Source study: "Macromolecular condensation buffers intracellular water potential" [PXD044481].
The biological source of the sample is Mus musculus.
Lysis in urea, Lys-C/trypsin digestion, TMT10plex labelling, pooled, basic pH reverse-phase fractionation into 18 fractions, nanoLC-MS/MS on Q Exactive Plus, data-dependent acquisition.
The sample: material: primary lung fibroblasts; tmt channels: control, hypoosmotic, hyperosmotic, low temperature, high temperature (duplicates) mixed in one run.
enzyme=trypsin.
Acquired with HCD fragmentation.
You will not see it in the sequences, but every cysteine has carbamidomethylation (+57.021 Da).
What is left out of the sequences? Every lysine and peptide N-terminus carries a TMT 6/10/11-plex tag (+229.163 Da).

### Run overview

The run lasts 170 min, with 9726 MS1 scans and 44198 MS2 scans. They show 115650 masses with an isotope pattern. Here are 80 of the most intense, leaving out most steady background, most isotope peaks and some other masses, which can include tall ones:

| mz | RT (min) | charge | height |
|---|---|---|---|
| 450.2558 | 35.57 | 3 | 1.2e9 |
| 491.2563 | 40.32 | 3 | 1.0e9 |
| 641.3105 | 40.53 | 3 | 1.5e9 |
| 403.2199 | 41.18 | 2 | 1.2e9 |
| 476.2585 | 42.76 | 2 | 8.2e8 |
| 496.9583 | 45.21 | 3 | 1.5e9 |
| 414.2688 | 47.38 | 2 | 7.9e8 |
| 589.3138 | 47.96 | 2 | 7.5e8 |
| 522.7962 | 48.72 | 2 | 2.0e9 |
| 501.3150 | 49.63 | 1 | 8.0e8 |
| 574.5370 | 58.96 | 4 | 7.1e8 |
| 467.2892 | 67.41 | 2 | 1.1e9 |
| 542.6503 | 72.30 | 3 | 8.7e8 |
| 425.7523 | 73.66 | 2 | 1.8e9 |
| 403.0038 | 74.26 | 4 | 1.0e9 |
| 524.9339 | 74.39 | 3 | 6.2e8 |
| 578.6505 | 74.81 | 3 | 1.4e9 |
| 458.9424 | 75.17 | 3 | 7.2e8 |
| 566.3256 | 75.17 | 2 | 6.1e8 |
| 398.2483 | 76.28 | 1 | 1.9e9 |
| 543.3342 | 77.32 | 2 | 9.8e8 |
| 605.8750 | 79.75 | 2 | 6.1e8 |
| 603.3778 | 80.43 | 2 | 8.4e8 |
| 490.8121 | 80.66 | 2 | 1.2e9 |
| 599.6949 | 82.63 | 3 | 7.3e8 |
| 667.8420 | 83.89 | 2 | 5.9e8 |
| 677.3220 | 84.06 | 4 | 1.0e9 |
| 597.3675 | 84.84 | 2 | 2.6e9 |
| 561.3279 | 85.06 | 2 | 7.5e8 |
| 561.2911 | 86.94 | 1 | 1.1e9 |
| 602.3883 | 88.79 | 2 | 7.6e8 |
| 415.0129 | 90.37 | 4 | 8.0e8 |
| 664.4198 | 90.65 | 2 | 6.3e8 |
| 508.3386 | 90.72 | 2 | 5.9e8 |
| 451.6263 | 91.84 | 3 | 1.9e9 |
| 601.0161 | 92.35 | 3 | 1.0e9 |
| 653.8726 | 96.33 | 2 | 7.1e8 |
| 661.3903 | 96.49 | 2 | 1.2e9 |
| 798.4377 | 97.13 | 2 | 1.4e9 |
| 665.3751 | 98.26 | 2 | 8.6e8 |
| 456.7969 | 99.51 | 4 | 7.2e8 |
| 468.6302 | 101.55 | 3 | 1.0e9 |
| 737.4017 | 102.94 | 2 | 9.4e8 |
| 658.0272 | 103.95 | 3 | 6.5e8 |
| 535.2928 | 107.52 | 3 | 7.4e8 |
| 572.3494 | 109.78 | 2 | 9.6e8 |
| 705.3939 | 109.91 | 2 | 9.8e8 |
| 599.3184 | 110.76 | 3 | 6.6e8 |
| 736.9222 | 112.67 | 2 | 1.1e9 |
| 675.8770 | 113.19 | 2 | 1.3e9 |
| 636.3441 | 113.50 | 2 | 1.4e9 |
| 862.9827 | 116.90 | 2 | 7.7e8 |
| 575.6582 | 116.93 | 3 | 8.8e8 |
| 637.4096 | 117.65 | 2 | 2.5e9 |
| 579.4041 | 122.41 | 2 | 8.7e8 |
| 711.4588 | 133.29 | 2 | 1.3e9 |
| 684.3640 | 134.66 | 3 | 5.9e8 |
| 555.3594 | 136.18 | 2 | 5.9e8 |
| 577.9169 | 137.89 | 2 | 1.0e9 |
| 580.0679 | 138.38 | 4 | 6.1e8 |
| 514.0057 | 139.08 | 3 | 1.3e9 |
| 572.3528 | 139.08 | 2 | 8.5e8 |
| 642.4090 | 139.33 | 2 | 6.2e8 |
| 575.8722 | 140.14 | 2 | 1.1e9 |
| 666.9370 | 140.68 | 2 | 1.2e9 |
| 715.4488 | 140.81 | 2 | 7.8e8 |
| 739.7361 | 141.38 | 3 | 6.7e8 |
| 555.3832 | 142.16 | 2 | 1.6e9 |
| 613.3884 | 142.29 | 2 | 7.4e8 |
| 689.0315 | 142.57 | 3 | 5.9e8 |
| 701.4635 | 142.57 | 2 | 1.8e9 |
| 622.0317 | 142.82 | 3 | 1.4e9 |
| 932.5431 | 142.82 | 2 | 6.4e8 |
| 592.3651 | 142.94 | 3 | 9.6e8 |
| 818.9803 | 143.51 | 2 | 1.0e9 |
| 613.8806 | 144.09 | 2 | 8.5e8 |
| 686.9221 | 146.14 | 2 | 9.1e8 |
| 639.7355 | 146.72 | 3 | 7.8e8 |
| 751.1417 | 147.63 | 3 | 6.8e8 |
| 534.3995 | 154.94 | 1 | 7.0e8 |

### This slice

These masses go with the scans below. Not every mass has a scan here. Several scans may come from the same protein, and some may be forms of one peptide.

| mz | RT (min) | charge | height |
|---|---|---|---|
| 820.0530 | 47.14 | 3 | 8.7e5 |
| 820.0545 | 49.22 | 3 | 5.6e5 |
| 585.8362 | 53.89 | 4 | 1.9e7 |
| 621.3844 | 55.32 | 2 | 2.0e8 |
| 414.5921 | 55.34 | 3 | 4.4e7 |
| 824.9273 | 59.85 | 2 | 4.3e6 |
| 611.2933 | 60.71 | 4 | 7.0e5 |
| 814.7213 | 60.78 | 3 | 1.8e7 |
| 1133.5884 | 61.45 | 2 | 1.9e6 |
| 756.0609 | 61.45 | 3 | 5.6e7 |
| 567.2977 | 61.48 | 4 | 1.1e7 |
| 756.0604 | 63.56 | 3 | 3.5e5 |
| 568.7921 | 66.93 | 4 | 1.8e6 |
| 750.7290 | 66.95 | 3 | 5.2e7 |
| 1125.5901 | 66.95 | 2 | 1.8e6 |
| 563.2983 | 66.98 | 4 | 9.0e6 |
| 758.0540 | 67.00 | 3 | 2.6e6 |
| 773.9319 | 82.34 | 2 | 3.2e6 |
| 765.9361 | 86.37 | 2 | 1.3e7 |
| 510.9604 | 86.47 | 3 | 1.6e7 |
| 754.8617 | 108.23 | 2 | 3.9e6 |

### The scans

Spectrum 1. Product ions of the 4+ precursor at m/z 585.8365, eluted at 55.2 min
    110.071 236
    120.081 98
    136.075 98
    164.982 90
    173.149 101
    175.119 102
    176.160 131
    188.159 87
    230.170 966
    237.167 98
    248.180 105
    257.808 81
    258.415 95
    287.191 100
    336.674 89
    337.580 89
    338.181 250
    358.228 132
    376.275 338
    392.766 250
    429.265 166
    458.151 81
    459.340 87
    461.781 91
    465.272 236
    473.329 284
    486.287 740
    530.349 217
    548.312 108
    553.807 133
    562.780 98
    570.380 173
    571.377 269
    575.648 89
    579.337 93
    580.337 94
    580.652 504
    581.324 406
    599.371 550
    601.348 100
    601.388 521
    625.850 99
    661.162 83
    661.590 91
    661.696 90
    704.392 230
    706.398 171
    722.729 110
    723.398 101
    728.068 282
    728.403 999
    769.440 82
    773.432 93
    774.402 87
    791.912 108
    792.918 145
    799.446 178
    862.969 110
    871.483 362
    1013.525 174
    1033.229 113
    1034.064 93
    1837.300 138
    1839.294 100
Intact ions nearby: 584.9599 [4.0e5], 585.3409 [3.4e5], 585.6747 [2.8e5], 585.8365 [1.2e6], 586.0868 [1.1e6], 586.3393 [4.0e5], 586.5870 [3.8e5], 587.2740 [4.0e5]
Top candidate: GAAGLP[Oxidation]GP[Oxidation]KGDRGDAGPK
P(correct): 0.75
Alternatives: another sequence or form (confidence 0.25)
Annotated peaks: intact tag = 230.170 | b4 = 486.287 | b5 = 599.371 | y4 = 601.388 | b14(3+) = 580.652 | y13(3+) = 581.324 | y13(2+) = 871.483 | y1 = 376.275 | y2 = 473.329 | a5 = 571.377 | y7(2+) = 465.272 | y3 = 530.349 | b11(2+) = 706.398 | b3 = 429.265 | b2 = 358.228 | y13-17(2+) = 862.969 | b1 = 287.191 | y2(2+) = 237.167 | y6 = 773.432 | b7 = 769.440

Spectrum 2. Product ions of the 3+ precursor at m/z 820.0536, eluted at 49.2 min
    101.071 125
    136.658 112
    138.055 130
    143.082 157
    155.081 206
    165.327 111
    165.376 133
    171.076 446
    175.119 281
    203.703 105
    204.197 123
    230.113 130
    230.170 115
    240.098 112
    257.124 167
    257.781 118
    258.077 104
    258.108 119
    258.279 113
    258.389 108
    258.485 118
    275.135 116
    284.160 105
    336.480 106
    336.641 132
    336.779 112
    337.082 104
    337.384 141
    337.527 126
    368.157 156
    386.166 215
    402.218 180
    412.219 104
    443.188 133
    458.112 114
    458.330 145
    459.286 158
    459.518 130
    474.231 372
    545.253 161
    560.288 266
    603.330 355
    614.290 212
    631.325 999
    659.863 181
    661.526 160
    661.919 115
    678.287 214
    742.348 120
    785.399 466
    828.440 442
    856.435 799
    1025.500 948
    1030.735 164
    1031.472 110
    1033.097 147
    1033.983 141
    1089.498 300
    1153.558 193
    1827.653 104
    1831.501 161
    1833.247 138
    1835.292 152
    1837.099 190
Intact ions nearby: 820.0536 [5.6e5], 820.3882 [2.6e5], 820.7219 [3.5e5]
Top candidate: GDTGAPGAP[Oxidation]GSQGAP[Oxidation]GLQGM[Oxidation]P[Oxidation]GER
P(correct): 0.35
Alternatives: another sequence or form (confidence 0.65)
Annotated peaks: b5 = 631.325 | y10-64 = 1025.500 | b8 = 856.435 | b7 = 785.399 | a8 = 828.440 | y4 = 474.231 | a5 = 603.330 | y10 = 1089.498 | y1 = 175.119 | b4 = 560.288 | int P[Oxidation]GSQ = 386.166 | y6 = 678.287 | y6-64 = 614.290 | y12-64 = 1153.558 | b2 = 402.218 | int QGA = 257.124 | y10(2+) = 545.253 | int P[Oxidation]GSQG = 443.188 | int TGA = 230.113 | imm Q = 101.071 | y7-64 = 742.348 | int P[Oxidation]GS = 258.108 | intact tag = 230.170 | int P[Oxidation]GS-18 = 240.098 | int P[Oxidation]GL = 284.160 | int P[Oxidation]GLQ = 412.219

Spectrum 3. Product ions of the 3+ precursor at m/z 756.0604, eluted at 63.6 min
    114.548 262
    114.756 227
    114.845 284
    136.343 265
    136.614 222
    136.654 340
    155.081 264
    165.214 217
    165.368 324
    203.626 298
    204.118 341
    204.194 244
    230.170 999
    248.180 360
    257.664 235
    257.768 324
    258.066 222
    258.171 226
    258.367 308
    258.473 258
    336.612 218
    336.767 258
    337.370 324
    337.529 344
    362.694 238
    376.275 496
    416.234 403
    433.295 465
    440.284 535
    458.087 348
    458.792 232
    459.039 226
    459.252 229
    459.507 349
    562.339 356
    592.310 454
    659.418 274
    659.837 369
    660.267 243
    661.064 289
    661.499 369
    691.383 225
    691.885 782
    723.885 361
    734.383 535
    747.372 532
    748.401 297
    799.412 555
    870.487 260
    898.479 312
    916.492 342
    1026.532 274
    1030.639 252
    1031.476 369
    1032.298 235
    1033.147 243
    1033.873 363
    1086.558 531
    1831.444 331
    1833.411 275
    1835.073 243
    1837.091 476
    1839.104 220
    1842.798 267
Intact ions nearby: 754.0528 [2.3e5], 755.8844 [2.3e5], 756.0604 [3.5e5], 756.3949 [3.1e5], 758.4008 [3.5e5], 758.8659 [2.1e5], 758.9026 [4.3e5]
Top candidate: GEPGATGVQGPP[Oxidation]GPAGEEGK
P(correct): 0.70
Alternatives: another sequence or form (confidence 0.30)
Annotated peaks: intact tag = 230.170 | b7 = 799.412 | y13(2+) = 734.383 | y9 = 1086.558 | y1 = 376.275 | y2 = 433.295 | y10(2+) = 592.310 | b2 = 416.234 | y3 = 562.339 | y7 = 916.492 | b8 = 898.479 | y5 = 748.401 | b9 = 1026.532 | a8 = 870.487 | y4 = 691.383

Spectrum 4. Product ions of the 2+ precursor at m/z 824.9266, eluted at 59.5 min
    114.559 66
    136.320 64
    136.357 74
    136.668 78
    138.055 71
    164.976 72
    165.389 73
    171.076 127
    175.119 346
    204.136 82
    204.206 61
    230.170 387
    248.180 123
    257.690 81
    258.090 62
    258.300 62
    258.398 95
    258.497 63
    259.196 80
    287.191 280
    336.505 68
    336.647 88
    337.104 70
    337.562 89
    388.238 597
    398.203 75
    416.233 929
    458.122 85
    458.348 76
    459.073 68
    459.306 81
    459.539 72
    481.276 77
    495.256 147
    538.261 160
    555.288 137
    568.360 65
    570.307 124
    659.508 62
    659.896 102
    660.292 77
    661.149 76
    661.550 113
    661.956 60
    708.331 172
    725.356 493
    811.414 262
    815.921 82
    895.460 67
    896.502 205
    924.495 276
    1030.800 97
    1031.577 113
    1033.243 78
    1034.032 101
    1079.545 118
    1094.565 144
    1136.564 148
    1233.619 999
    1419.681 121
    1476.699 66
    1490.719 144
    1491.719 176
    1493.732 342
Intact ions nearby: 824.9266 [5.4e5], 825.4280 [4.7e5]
Top candidate: GEPGPSGLP[Oxidation]GPPGER
P(correct): 0.75
Alternatives: another sequence or form (confidence 0.25)
Annotated peaks: y13 = 1233.619 | b2 = 416.233 | a2 = 388.238 | y7 = 725.356 | intact tag = 230.170 | y1 = 175.119 | b1 = 287.191 | b8 = 924.495 | b7 = 811.414 | a8 = 896.502 | y7-17 = 708.331 | y5-17 = 538.261 | y12 = 1136.564 | b10 = 1094.565 | y5 = 555.288 | int P[Oxidation]G = 171.076 | b4 = 570.307 | y11 = 1079.545 | precursor-18(2+) = 815.921 | a1 = 259.196 | y9 = 895.460

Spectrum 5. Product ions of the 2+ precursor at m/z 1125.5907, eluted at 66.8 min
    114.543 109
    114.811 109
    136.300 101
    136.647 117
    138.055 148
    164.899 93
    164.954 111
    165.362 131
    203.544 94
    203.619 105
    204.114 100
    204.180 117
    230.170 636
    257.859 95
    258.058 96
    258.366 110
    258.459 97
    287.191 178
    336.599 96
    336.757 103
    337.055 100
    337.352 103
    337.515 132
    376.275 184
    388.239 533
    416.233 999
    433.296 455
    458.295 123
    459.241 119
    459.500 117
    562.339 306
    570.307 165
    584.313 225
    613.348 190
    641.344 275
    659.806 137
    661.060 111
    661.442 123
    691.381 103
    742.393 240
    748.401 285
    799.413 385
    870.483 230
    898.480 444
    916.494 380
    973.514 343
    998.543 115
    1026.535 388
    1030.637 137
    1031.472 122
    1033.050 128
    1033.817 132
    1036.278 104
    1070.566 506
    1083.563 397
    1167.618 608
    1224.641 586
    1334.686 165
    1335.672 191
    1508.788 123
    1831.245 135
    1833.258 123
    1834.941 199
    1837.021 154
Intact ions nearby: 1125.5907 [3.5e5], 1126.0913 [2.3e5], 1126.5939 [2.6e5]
Top candidate: GEPGATGVQGPPGPAGEEGK
P(correct): 0.99
Annotated peaks: b2 = 416.233 | intact tag = 230.170 | y10 = 1167.618 | y11 = 1224.641 | a2 = 388.239 | y9 = 1070.566 | y2 = 433.296 | b8 = 898.480 | b10 = 1083.563 | b9 = 1026.535 | b7 = 799.413 | y7 = 916.494 | y8 = 973.514 | y3 = 562.339 | y5 = 748.401 | b5 = 641.344 | b6 = 742.393 | a8 = 870.483 | y10(2+) = 584.313 | y18 = 1834.941 | y12-17 = 1335.672 | a5 = 613.348 | y1 = 376.275 | b1 = 287.191 | b13 = 1334.686 | b4 = 570.307 | y14 = 1508.788 | a9 = 998.543 | y4 = 691.381

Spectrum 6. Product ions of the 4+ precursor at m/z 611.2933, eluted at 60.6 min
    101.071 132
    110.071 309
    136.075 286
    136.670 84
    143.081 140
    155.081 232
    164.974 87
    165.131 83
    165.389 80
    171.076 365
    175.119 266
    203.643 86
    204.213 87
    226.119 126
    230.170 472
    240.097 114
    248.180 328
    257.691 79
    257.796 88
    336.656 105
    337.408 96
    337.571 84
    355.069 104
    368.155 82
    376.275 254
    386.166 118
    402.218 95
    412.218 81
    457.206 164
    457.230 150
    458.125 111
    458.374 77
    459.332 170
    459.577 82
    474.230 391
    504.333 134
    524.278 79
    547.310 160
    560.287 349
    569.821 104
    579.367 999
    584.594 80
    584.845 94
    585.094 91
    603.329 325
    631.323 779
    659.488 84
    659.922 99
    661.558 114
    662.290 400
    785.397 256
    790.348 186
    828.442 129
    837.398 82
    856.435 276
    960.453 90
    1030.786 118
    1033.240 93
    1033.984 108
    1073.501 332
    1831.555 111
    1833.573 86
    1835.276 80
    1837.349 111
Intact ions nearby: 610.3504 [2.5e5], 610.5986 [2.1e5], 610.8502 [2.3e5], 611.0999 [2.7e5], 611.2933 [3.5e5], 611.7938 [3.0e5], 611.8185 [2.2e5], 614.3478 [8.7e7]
Top candidate: GDTGAPGAP[Oxidation]GSQGAP[Oxidation]GLQGMP[Oxidation]GER
P(correct): 0.35
Alternatives: another sequence or form (confidence 0.65)
Annotated peaks: b5 = 631.323 | intact tag = 230.170 | y6 = 662.290 | y4 = 474.230 | b4 = 560.287 | y10 = 1073.501 | a5 = 603.329 | b8 = 856.435 | y1 = 175.119 | b7 = 785.397 | y7 = 790.348 | y4-17 = 457.206 | imm Q = 101.071 | a8 = 828.442 | int GAP = 226.119 | int P[Oxidation]GSQ = 386.166 | b2 = 402.218 | y9 = 960.453 | int P[Oxidation]GLQ = 412.218

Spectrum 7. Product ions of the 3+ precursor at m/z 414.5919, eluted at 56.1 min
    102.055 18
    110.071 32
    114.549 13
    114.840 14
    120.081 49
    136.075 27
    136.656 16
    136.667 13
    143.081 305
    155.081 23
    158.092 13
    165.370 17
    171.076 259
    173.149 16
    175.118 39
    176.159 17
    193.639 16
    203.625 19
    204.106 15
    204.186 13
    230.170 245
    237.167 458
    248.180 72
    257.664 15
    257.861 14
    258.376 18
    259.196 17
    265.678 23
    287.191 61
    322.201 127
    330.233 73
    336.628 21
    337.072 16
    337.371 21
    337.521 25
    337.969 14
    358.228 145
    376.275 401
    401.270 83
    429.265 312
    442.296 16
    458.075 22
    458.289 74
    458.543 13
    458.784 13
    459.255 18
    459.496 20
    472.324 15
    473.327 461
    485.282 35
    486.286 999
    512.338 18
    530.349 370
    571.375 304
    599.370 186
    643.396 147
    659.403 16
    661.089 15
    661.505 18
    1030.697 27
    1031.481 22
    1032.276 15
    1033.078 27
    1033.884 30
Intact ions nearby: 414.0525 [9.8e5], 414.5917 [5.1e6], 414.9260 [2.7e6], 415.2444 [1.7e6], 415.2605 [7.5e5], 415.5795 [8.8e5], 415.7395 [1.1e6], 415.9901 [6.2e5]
Top candidate: GAAGLP[Oxidation]GPK
P(correct): 0.90
Annotated peaks: b4 = 486.286 | y2 = 473.327 | y2(2+) = 237.167 | y1 = 376.275 | y3 = 530.349 | b3 = 429.265 | int AA = 143.081 | a5 = 571.375 | int P[Oxidation]G = 171.076 | intact tag = 230.170 | b5 = 599.370 | y4 = 643.396 | b2 = 358.228 | y4(2+) = 322.201 | a3 = 401.270 | a4 = 458.289 | a2 = 330.233 | b1 = 287.191 | int GP = 155.081 | y3(2+) = 265.678 | y3-18 = 512.338 | a1 = 259.196

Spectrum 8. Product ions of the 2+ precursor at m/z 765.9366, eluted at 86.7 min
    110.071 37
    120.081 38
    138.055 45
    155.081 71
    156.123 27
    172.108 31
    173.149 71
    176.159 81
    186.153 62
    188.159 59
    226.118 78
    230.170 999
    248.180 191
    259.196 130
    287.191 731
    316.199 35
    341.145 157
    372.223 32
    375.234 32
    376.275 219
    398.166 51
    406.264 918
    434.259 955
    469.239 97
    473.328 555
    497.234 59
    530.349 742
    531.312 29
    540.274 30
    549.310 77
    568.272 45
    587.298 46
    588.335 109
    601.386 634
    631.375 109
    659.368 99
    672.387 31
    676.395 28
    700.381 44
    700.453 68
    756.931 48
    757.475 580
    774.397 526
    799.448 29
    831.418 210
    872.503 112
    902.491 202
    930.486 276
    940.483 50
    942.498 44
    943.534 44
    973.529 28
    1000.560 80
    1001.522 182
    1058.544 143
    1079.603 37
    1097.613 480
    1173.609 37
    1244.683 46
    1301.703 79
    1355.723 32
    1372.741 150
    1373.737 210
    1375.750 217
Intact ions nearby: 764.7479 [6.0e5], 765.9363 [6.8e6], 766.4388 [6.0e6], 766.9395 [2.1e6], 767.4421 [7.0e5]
Top candidate: GFPGADGVAGPK
P(correct): 0.99
Annotated peaks: intact tag = 230.170 | b2 = 434.259 | a2 = 406.264 | y3 = 530.349 | b1 = 287.191 | y4 = 601.386 | y6 = 757.475 | y2 = 473.328 | b6 = 774.397 | y10 = 1097.613 | b8 = 930.486 | y1 = 376.275 | b7 = 831.418 | a8 = 902.491 | b9 = 1001.522 | int PGAD = 341.145 | b10 = 1058.544 | a1 = 259.196 | y7 = 872.503 | b4 = 588.335 | a5 = 631.375 | b5 = 659.368 | y9 = 1000.560 | int PGA = 226.118 | y10(2+) = 549.310 | int PG = 155.081 | y5 = 700.453 | int PGADGV = 497.234 | int PGADG = 398.166 | precursor-18(2+) = 756.931 | y11 = 1244.683 | y8 = 943.534 | imm F = 120.081 | y10-18 = 1079.603 | b3 = 531.312 | a9 = 973.529

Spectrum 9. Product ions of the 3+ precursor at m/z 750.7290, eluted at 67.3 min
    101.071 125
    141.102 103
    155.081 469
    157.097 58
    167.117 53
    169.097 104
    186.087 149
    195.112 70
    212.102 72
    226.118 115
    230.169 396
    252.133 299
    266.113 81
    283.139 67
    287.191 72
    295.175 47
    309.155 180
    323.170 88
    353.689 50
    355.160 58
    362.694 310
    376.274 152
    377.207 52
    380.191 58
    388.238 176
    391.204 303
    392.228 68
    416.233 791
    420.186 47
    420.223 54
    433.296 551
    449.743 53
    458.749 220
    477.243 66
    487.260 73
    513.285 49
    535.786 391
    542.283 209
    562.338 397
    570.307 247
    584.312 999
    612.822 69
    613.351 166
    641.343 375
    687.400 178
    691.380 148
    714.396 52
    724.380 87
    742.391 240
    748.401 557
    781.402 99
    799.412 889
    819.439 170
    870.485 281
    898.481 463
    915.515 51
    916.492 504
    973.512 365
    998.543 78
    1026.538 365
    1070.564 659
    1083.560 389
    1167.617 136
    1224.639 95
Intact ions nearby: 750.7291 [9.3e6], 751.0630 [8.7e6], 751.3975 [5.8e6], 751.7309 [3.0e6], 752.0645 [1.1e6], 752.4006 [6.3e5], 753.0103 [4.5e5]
The same neutral mass as scan 5, in a different charge state. The peaks in common include that scan's y4, y5, y7, y8, y9, y10, y10(2+) and y11.
Top candidate: GEPGATGVQGPPGPAGEEGK
P(correct): 0.99
Annotated peaks: y10(2+) = 584.312 | b7 = 799.412 | b2 = 416.233 | y9 = 1070.564 | y5 = 748.401 | y2 = 433.296 | y7 = 916.492 | int PG = 155.081 | b8 = 898.481 | y3 = 562.338 | intact tag = 230.169 | y9(2+) = 535.786 | b10 = 1083.560 | b5 = 641.343 | b9 = 1026.538 | y8 = 973.512 | int GPP = 252.133 | a8 = 870.485 | b4 = 570.307 | b6 = 742.391 | y7(2+) = 458.749 | int GPPG = 309.155 | a2 = 388.238 | y6 = 819.439 | a5 = 613.351 | y1 = 376.274 | int QG = 186.087 | y4 = 691.380 | y10 = 1167.617 | imm Q = 101.071 | int PGA = 226.118 | int PA = 169.097 | int PA-28 = 141.102 | b7-18 = 781.402 | y11 = 1224.639 | int PGPA = 323.170 | b6-18 = 724.380 | a9 = 998.543 | y8(2+) = 487.260 | b1 = 287.191 | int PP = 195.112 | y11(2+) = 612.822 | int QGP = 283.139 | int PPGPAG = 477.243 | int QGPP = 380.191 | int GV = 157.097 | int EPGA = 355.160 | int PPGPA = 420.223 | y7-18(2+) = 449.743 | int PP-28 = 167.117 | a6 = 714.396 | b3 = 513.285

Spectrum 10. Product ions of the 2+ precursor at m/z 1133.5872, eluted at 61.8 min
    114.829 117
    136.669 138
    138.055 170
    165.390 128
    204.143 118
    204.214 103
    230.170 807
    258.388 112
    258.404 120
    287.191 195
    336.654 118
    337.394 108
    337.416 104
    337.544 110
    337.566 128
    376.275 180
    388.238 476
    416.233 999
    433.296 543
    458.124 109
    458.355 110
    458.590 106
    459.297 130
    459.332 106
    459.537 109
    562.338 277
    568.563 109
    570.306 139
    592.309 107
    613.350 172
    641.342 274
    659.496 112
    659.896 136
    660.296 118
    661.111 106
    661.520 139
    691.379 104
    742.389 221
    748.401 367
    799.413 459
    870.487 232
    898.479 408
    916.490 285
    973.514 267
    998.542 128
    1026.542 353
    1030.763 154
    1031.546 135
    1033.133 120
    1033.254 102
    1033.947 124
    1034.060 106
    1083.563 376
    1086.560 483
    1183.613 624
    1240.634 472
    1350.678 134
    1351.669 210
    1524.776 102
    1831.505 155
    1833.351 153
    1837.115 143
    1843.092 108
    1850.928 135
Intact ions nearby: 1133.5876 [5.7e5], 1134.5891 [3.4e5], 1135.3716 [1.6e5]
Against scan 5, the neutral mass is about 15.99 Da heavier. The peaks in common include that scan's b10, y1, y2, y3, y4, y5, y7 and y8. Moved by the same mass, divided by the ion's charge: scan 5's b13 to 1350.678, y9 to 1086.560, y10 to 1183.613, y10(2+) to 592.309, y11 to 1240.634.
Top candidate: GEPGATGVQGPP[Oxidation]GPAGEEGK
P(correct): 0.90
Annotated peaks: b2 = 416.233 | intact tag = 230.170 | y10 = 1183.613 | y2 = 433.296 | y9 = 1086.560 | a2 = 388.238 | y11 = 1240.634 | b7 = 799.413 | b8 = 898.479 | b10 = 1083.563 | y5 = 748.401 | b9 = 1026.542 | y7 = 916.490 | y3 = 562.338 | b5 = 641.342 | y8 = 973.514 | a8 = 870.487 | b6 = 742.389 | y12-17 = 1351.669 | b1 = 287.191 | y1 = 376.275 | a5 = 613.350 | b4 = 570.306 | y18 = 1850.928 | b13 = 1350.678 | a9 = 998.542 | y10(2+) = 592.309 | y4 = 691.379 | y14 = 1524.776

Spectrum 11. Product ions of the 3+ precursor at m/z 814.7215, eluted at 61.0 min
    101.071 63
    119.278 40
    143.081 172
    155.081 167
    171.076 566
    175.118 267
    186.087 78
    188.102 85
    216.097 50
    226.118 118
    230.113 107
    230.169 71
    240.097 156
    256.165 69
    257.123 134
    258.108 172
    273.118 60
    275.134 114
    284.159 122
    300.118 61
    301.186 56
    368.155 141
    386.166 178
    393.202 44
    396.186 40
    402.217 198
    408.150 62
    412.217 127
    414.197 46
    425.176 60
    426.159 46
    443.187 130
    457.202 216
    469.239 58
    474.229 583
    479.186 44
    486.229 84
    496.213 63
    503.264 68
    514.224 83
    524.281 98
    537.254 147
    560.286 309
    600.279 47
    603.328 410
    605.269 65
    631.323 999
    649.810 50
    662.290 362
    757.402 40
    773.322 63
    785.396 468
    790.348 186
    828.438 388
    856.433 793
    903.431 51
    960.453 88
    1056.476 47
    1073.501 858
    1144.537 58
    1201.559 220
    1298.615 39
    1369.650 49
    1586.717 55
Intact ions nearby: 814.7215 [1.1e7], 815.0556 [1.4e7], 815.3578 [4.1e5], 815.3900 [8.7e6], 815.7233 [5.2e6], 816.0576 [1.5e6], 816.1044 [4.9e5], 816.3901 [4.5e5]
Top candidate: GDTGAPGAP[Oxidation]GSQGAP[Oxidation]GLQGMP[Oxidation]GER
P(correct): 0.70
Alternatives: another sequence or form (confidence 0.30)
Annotated peaks: b5 = 631.323 | y10 = 1073.501 | b8 = 856.433 | y4 = 474.229 | int P[Oxidation]G = 171.076 | b7 = 785.396 | a5 = 603.328 | a8 = 828.438 | y6 = 662.290 | b4 = 560.286 | y1 = 175.118 | y12 = 1201.559 | y4-17 = 457.202 | b2 = 402.217 | y7 = 790.348 | int P[Oxidation]GSQ = 386.166 | int P[Oxidation]G-28 = 143.081 | int P[Oxidation]GS = 258.108 | int PG = 155.081 | int P[Oxidation]GS-18 = 240.097 | y10(2+) = 537.254 | int QGA = 257.123 | int P[Oxidation]GSQG = 443.187 | int P[Oxidation]GLQ = 412.217 | int P[Oxidation]GL = 284.159 | int GAP = 226.118 | int TGA = 230.113 | y9 = 960.453 | int SQ-28 = 188.102 | int P[Oxidation]GSQGA = 514.224 | int QG = 186.087 | intact tag = 230.169 | b3 = 503.264 | y5 = 605.269 | imm Q = 101.071 | y7-17 = 773.322 | int P[Oxidation]GE = 300.118 | int GSQ = 273.118 | int P[Oxidation]GLQG = 469.239 | y11 = 1144.537 | y16 = 1586.717 | y8 = 903.431 | int SQ = 216.097 | b14 = 1369.650 | int P[Oxidation]GLQGM = 600.279 | y10-17 = 1056.476 | a7 = 757.402 | int PGAP[Oxidation]G = 396.186 | b13 = 1298.615

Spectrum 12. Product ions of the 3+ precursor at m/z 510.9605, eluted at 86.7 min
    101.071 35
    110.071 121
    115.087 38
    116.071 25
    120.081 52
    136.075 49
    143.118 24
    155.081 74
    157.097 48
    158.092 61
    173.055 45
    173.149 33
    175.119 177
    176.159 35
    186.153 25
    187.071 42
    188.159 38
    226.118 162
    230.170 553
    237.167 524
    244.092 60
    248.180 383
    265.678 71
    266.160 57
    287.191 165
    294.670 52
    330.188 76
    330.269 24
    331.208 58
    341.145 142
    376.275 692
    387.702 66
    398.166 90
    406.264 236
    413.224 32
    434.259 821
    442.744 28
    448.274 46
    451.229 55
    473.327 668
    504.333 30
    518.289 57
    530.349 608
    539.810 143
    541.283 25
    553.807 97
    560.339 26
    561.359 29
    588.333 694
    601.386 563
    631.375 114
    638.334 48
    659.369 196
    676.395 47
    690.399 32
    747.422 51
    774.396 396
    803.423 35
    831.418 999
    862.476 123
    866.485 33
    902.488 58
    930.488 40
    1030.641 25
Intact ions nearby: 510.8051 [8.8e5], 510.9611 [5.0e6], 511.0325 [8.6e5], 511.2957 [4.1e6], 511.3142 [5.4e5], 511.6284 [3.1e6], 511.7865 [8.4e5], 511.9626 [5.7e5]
Same neutral mass as scan 8, in a different charge state and at about the same time. Shared peaks include scan 8's b5, b6, b7, b8, y1, y2, y3 and y4.
Top candidate: GFPGADGVAGPK
P(correct): 0.99
Annotated peaks: b7 = 831.418 | b2 = 434.259 | b4 = 588.333 | y1 = 376.275 | y2 = 473.327 | y3 = 530.349 | y4 = 601.386 | intact tag = 230.170 | y2(2+) = 237.167 | b6 = 774.396 | a2 = 406.264 | b5 = 659.369 | b1 = 287.191 | int PGA = 226.118 | int PGAD = 341.145 | a5 = 631.375 | int PGADG = 398.166 | int PG = 155.081 | y3(2+) = 265.678 | int GAD = 244.092 | a8 = 902.488 | imm F = 120.081 | int GV = 157.097 | int DG = 173.055 | int AD = 187.071 | b8 = 930.488 | a7 = 803.423 | a4 = 560.339

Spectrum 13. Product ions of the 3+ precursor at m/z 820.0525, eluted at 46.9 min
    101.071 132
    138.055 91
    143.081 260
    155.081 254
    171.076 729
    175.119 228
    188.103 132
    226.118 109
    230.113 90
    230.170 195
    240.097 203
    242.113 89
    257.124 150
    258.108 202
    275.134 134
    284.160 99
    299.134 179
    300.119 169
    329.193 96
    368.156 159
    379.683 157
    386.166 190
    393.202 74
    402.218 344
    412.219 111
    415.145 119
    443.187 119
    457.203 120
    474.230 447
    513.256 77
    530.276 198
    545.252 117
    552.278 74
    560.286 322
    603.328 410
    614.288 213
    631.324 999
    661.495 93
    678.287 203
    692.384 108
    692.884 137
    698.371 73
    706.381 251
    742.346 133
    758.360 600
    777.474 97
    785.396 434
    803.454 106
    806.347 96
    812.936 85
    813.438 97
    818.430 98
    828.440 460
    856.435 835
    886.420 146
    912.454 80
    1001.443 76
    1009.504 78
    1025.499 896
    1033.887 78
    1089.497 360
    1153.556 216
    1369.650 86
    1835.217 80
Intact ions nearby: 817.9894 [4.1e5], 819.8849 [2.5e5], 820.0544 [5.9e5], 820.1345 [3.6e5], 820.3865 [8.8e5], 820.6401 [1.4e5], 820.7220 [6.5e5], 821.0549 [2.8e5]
Top candidate: GDTGAPGAP[Oxidation]GSQGAP[Oxidation]GLQGM[Oxidation]P[Oxidation]GER
P(correct): 0.35
Alternatives: another sequence or form (confidence 0.65)
Annotated peaks: b5 = 631.324 | y10-64 = 1025.499 | b8 = 856.435 | a8 = 828.440 | y4 = 474.230 | b7 = 785.396 | a5 = 603.328 | y10 = 1089.497 | b2 = 402.218 | b4 = 560.286 | y1 = 175.119 | y12-64 = 1153.556 | y6-64 = 614.288 | y6 = 678.287 | int P[Oxidation]GS-18 = 240.097 | int P[Oxidation]GS = 258.108 | intact tag = 230.170 | int P[Oxidation]GSQ = 386.166 | int GAP[Oxidation]G = 299.134 | int P[Oxidation]GE = 300.119 | int QGA = 257.124 | y7-64 = 742.346 | imm Q = 101.071 | y4-17 = 457.203 | int P[Oxidation]GSQG = 443.187 | y10(2+) = 545.252 | int P[Oxidation]GLQ = 412.219 | int GAP = 226.118 | int P[Oxidation]GL = 284.160 | y7 = 806.347 | int TGA = 230.113 | int GAP[Oxidation] = 242.113 | b14 = 1369.650 | y9-64 = 912.454 | y10-64(2+) = 513.256

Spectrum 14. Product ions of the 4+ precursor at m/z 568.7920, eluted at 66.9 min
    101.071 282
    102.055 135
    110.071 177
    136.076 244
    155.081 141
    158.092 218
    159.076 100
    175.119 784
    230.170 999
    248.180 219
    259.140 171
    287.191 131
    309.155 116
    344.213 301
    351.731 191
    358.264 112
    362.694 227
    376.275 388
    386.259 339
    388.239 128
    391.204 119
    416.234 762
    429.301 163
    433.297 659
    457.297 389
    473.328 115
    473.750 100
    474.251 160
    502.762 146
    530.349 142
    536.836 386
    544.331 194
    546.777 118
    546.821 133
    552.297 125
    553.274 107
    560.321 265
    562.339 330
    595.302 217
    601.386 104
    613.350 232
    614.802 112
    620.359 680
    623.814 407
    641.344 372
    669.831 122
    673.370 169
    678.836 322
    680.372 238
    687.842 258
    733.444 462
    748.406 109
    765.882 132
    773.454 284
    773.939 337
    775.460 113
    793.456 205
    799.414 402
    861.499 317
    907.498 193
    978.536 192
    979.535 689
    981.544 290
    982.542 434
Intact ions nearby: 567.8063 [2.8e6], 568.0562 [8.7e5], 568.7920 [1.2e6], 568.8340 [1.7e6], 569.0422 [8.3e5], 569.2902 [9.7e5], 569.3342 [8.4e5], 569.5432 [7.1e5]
Against scan 5, the neutral mass is about 21.97 Da heavier. Recurring here: scan 5's b1, b2, b5, b7, y1, y2 and y3. Shifted by that mass, divided by the ion's charge: scan 5's y10(2+) to 595.302.
Top candidate: GEPGATGVQGPPGPAGEEGK with a sodium ion in place of a proton (+21.982 Da); the site is not settled
P(correct): 0.90
Annotated peaks: intact tag = 230.170 | b2 = 416.234 | y2 = 433.297 | y11(2+) = 623.814 | b7 = 799.414 | y1 = 376.275 | b5 = 641.344 | y3 = 562.339 | y12-18(2+) = 678.836 | imm Q = 101.071 | y12(2+) = 687.842 | a5 = 613.350 | y10(2+) = 595.302 | y3-18 = 544.331 | imm E = 102.055 | y14(2+) = 765.882 | b1 = 287.191 | a2 = 388.239 | b4-18 = 552.297 | y9(2+) = 546.777 | int GPPG = 309.155 | y1-18 = 358.264

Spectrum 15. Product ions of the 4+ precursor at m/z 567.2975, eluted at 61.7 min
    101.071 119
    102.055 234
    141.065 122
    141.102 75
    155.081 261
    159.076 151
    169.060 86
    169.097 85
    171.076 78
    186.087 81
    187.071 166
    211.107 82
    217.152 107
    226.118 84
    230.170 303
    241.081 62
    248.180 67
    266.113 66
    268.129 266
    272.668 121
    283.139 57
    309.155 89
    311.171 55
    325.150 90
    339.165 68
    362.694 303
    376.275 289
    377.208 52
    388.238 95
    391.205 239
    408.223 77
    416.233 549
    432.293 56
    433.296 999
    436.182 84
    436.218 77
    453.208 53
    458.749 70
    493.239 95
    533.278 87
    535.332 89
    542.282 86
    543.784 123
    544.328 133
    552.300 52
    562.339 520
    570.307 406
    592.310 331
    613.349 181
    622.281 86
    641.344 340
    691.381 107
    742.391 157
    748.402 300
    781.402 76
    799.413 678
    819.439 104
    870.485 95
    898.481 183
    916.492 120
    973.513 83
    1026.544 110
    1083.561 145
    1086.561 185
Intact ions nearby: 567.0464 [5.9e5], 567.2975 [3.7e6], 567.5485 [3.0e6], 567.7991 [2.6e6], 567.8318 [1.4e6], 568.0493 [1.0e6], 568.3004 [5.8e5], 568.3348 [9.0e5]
Same neutral mass as scan 10, at another charge and at about the same time. Shared peaks include scan 10's y2, y3, y4, y5, y7, y8, y9 and y10(2+).
Top candidate: GEPGATGVQGPP[Oxidation]GPAGEEGK
P(correct): 0.90
Annotated peaks: y2 = 433.296 | b7 = 799.413 | b2 = 416.233 | y3 = 562.339 | b4 = 570.307 | b5 = 641.344 | y10(2+) = 592.310 | intact tag = 230.170 | y5 = 748.402 | y1 = 376.275 | int GPP[Oxidation] = 268.129 | int PG = 155.081 | imm E = 102.055 | y9 = 1086.561 | b8 = 898.481 | a5 = 613.349 | int GE = 187.071 | b6 = 742.391 | int TG = 159.076 | b10 = 1083.561 | y3-18 = 544.328 | y9(2+) = 543.784 | int TG-18 = 141.065 | y3-18(2+) = 272.668 | y7 = 916.492 | imm Q = 101.071 | b9 = 1026.544 | y4 = 691.381 | y2(2+) = 217.152 | y6 = 819.439 | int PP[Oxidation]GPAG = 493.239 | a8 = 870.485 | a2 = 388.238 | int GPP[Oxidation]G = 325.150 | int GE-18 = 169.060 | int PA = 169.097 | int PGA = 226.118 | y8 = 973.513 | int PP[Oxidation] = 211.107 | int QG = 186.087 | int P[Oxidation]G = 171.076 | int PP[Oxidation]GPA = 436.218 | b7-18 = 781.402 | int PA-28 = 141.102 | y7(2+) = 458.749 | int P[Oxidation]GPA = 339.165 | int QGP = 283.139 | b4-18 = 552.300

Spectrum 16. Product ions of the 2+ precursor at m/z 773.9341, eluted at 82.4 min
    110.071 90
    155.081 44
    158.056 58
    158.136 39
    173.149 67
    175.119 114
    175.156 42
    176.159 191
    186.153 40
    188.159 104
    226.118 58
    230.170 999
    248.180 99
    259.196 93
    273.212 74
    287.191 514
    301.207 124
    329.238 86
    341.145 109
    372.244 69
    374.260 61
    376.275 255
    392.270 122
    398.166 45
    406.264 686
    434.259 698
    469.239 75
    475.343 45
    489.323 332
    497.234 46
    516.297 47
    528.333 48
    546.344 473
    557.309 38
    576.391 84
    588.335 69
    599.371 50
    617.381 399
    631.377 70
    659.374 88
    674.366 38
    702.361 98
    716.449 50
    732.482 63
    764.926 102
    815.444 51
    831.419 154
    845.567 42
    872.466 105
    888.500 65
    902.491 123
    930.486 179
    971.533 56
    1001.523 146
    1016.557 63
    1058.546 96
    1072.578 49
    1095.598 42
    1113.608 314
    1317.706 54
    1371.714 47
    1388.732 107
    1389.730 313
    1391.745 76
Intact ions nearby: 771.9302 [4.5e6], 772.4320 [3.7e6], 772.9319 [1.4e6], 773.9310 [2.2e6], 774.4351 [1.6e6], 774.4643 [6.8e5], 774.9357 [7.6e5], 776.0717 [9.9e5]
Against scan 12, this peptide measures about 15.99 Da heavier. Shared peaks include that scan's b1, b2, b4, b5, b7, b8 and y1. Moved by the same mass: that scan's y2 to 489.323, y3 to 546.344, y4 to 617.381.
Top candidate: GFPGADGVAGP[Oxidation]K
P(correct): 0.90
Annotated peaks: intact tag = 230.170 | b2 = 434.259 | a2 = 406.264 | b1 = 287.191 | y3 = 546.344 | y4 = 617.381 | y2 = 489.323 | y10 = 1113.608 | y1 = 376.275 | b8 = 930.486 | b7 = 831.419 | b9 = 1001.523 | a8 = 902.491 | int PGAD = 341.145 | precursor-18(2+) = 764.926 | b10 = 1058.546 | a1 = 259.196 | b5 = 659.374 | a5 = 631.377 | b4 = 588.335 | y7 = 888.500 | y9 = 1016.557 | int PGA = 226.118 | y4-18 = 599.371 | y5 = 716.449 | y3-18 = 528.333 | int PGADGV = 497.234 | int PGADG = 398.166 | int PG = 155.081 | y10-18 = 1095.598 | y10(2+) = 557.309

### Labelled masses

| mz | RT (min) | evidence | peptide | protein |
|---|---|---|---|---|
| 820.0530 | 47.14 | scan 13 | GDTGAPGAP[Oxidation]GSQGAP[Oxidation]GLQGM[Oxidation]P[Oxidation]GER (only a guess) | Col1a1, if the peptide is right |
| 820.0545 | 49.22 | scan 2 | GDTGAPGAP[Oxidation]GSQGAP[Oxidation]GLQGM[Oxidation]P[Oxidation]GER (only a guess) | Col1a1, if the peptide is right |
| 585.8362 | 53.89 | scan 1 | GAAGLP[Oxidation]GP[Oxidation]KGDRGDAGPK (uncertain) | Col1a1, if the peptide is right |
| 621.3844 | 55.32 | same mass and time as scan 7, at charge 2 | GAAGLP[Oxidation]GPK | Col1a1 |
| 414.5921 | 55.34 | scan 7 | GAAGLP[Oxidation]GPK | Col1a1 |
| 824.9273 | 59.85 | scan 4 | GEPGPSGLP[Oxidation]GPPGER (uncertain) | Col1a1, if the peptide is right |
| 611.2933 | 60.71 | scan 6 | GDTGAPGAP[Oxidation]GSQGAP[Oxidation]GLQGMP[Oxidation]GER (only a guess) | Col1a1, if the peptide is right |
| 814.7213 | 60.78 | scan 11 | GDTGAPGAP[Oxidation]GSQGAP[Oxidation]GLQGMP[Oxidation]GER (uncertain) | Col1a1, if the peptide is right |
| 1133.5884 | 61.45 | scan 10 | GEPGATGVQGPP[Oxidation]GPAGEEGK | Col1a1 |
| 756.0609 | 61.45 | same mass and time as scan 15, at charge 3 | GEPGATGVQGPP[Oxidation]GPAGEEGK | Col1a1 |
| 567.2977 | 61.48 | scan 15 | GEPGATGVQGPP[Oxidation]GPAGEEGK | Col1a1 |
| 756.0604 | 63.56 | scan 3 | GEPGATGVQGPP[Oxidation]GPAGEEGK (uncertain) | Col1a1, if the peptide is right |
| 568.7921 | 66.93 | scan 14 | GEPGATGVQGPPGPAGEEGK and a sodium ion in place of a proton (+21.982 Da), position not fixed by the fragments | Col1a1 |
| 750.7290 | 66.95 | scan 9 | GEPGATGVQGPPGPAGEEGK | Col1a1 |
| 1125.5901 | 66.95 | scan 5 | GEPGATGVQGPPGPAGEEGK | Col1a1 |
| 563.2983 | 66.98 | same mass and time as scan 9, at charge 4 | GEPGATGVQGPPGPAGEEGK | Col1a1 |
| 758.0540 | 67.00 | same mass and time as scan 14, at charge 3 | GEPGATGVQGPPGPAGEEGK with a sodium ion in place of a proton (+21.982 Da); the site is not settled | Col1a1 |
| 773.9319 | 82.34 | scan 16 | GFPGADGVAGP[Oxidation]K | Col1a1 |
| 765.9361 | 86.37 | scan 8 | GFPGADGVAGPK | Col1a1 |
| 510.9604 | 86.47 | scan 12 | GFPGADGVAGPK | Col1a1 |
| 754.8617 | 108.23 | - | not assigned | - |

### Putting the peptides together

- Scans 5, 7, 8, 9, 10, 12, 14, 15 and 16: 3 peptides of Collagen alpha-1(I) chain (Col1a1, P11087). These scans cover residues 438-457, 483-494 and 723-731 of its 1453 residues. Scans 1, 2, 3, 4, 6, 11 and 13 may belong here too.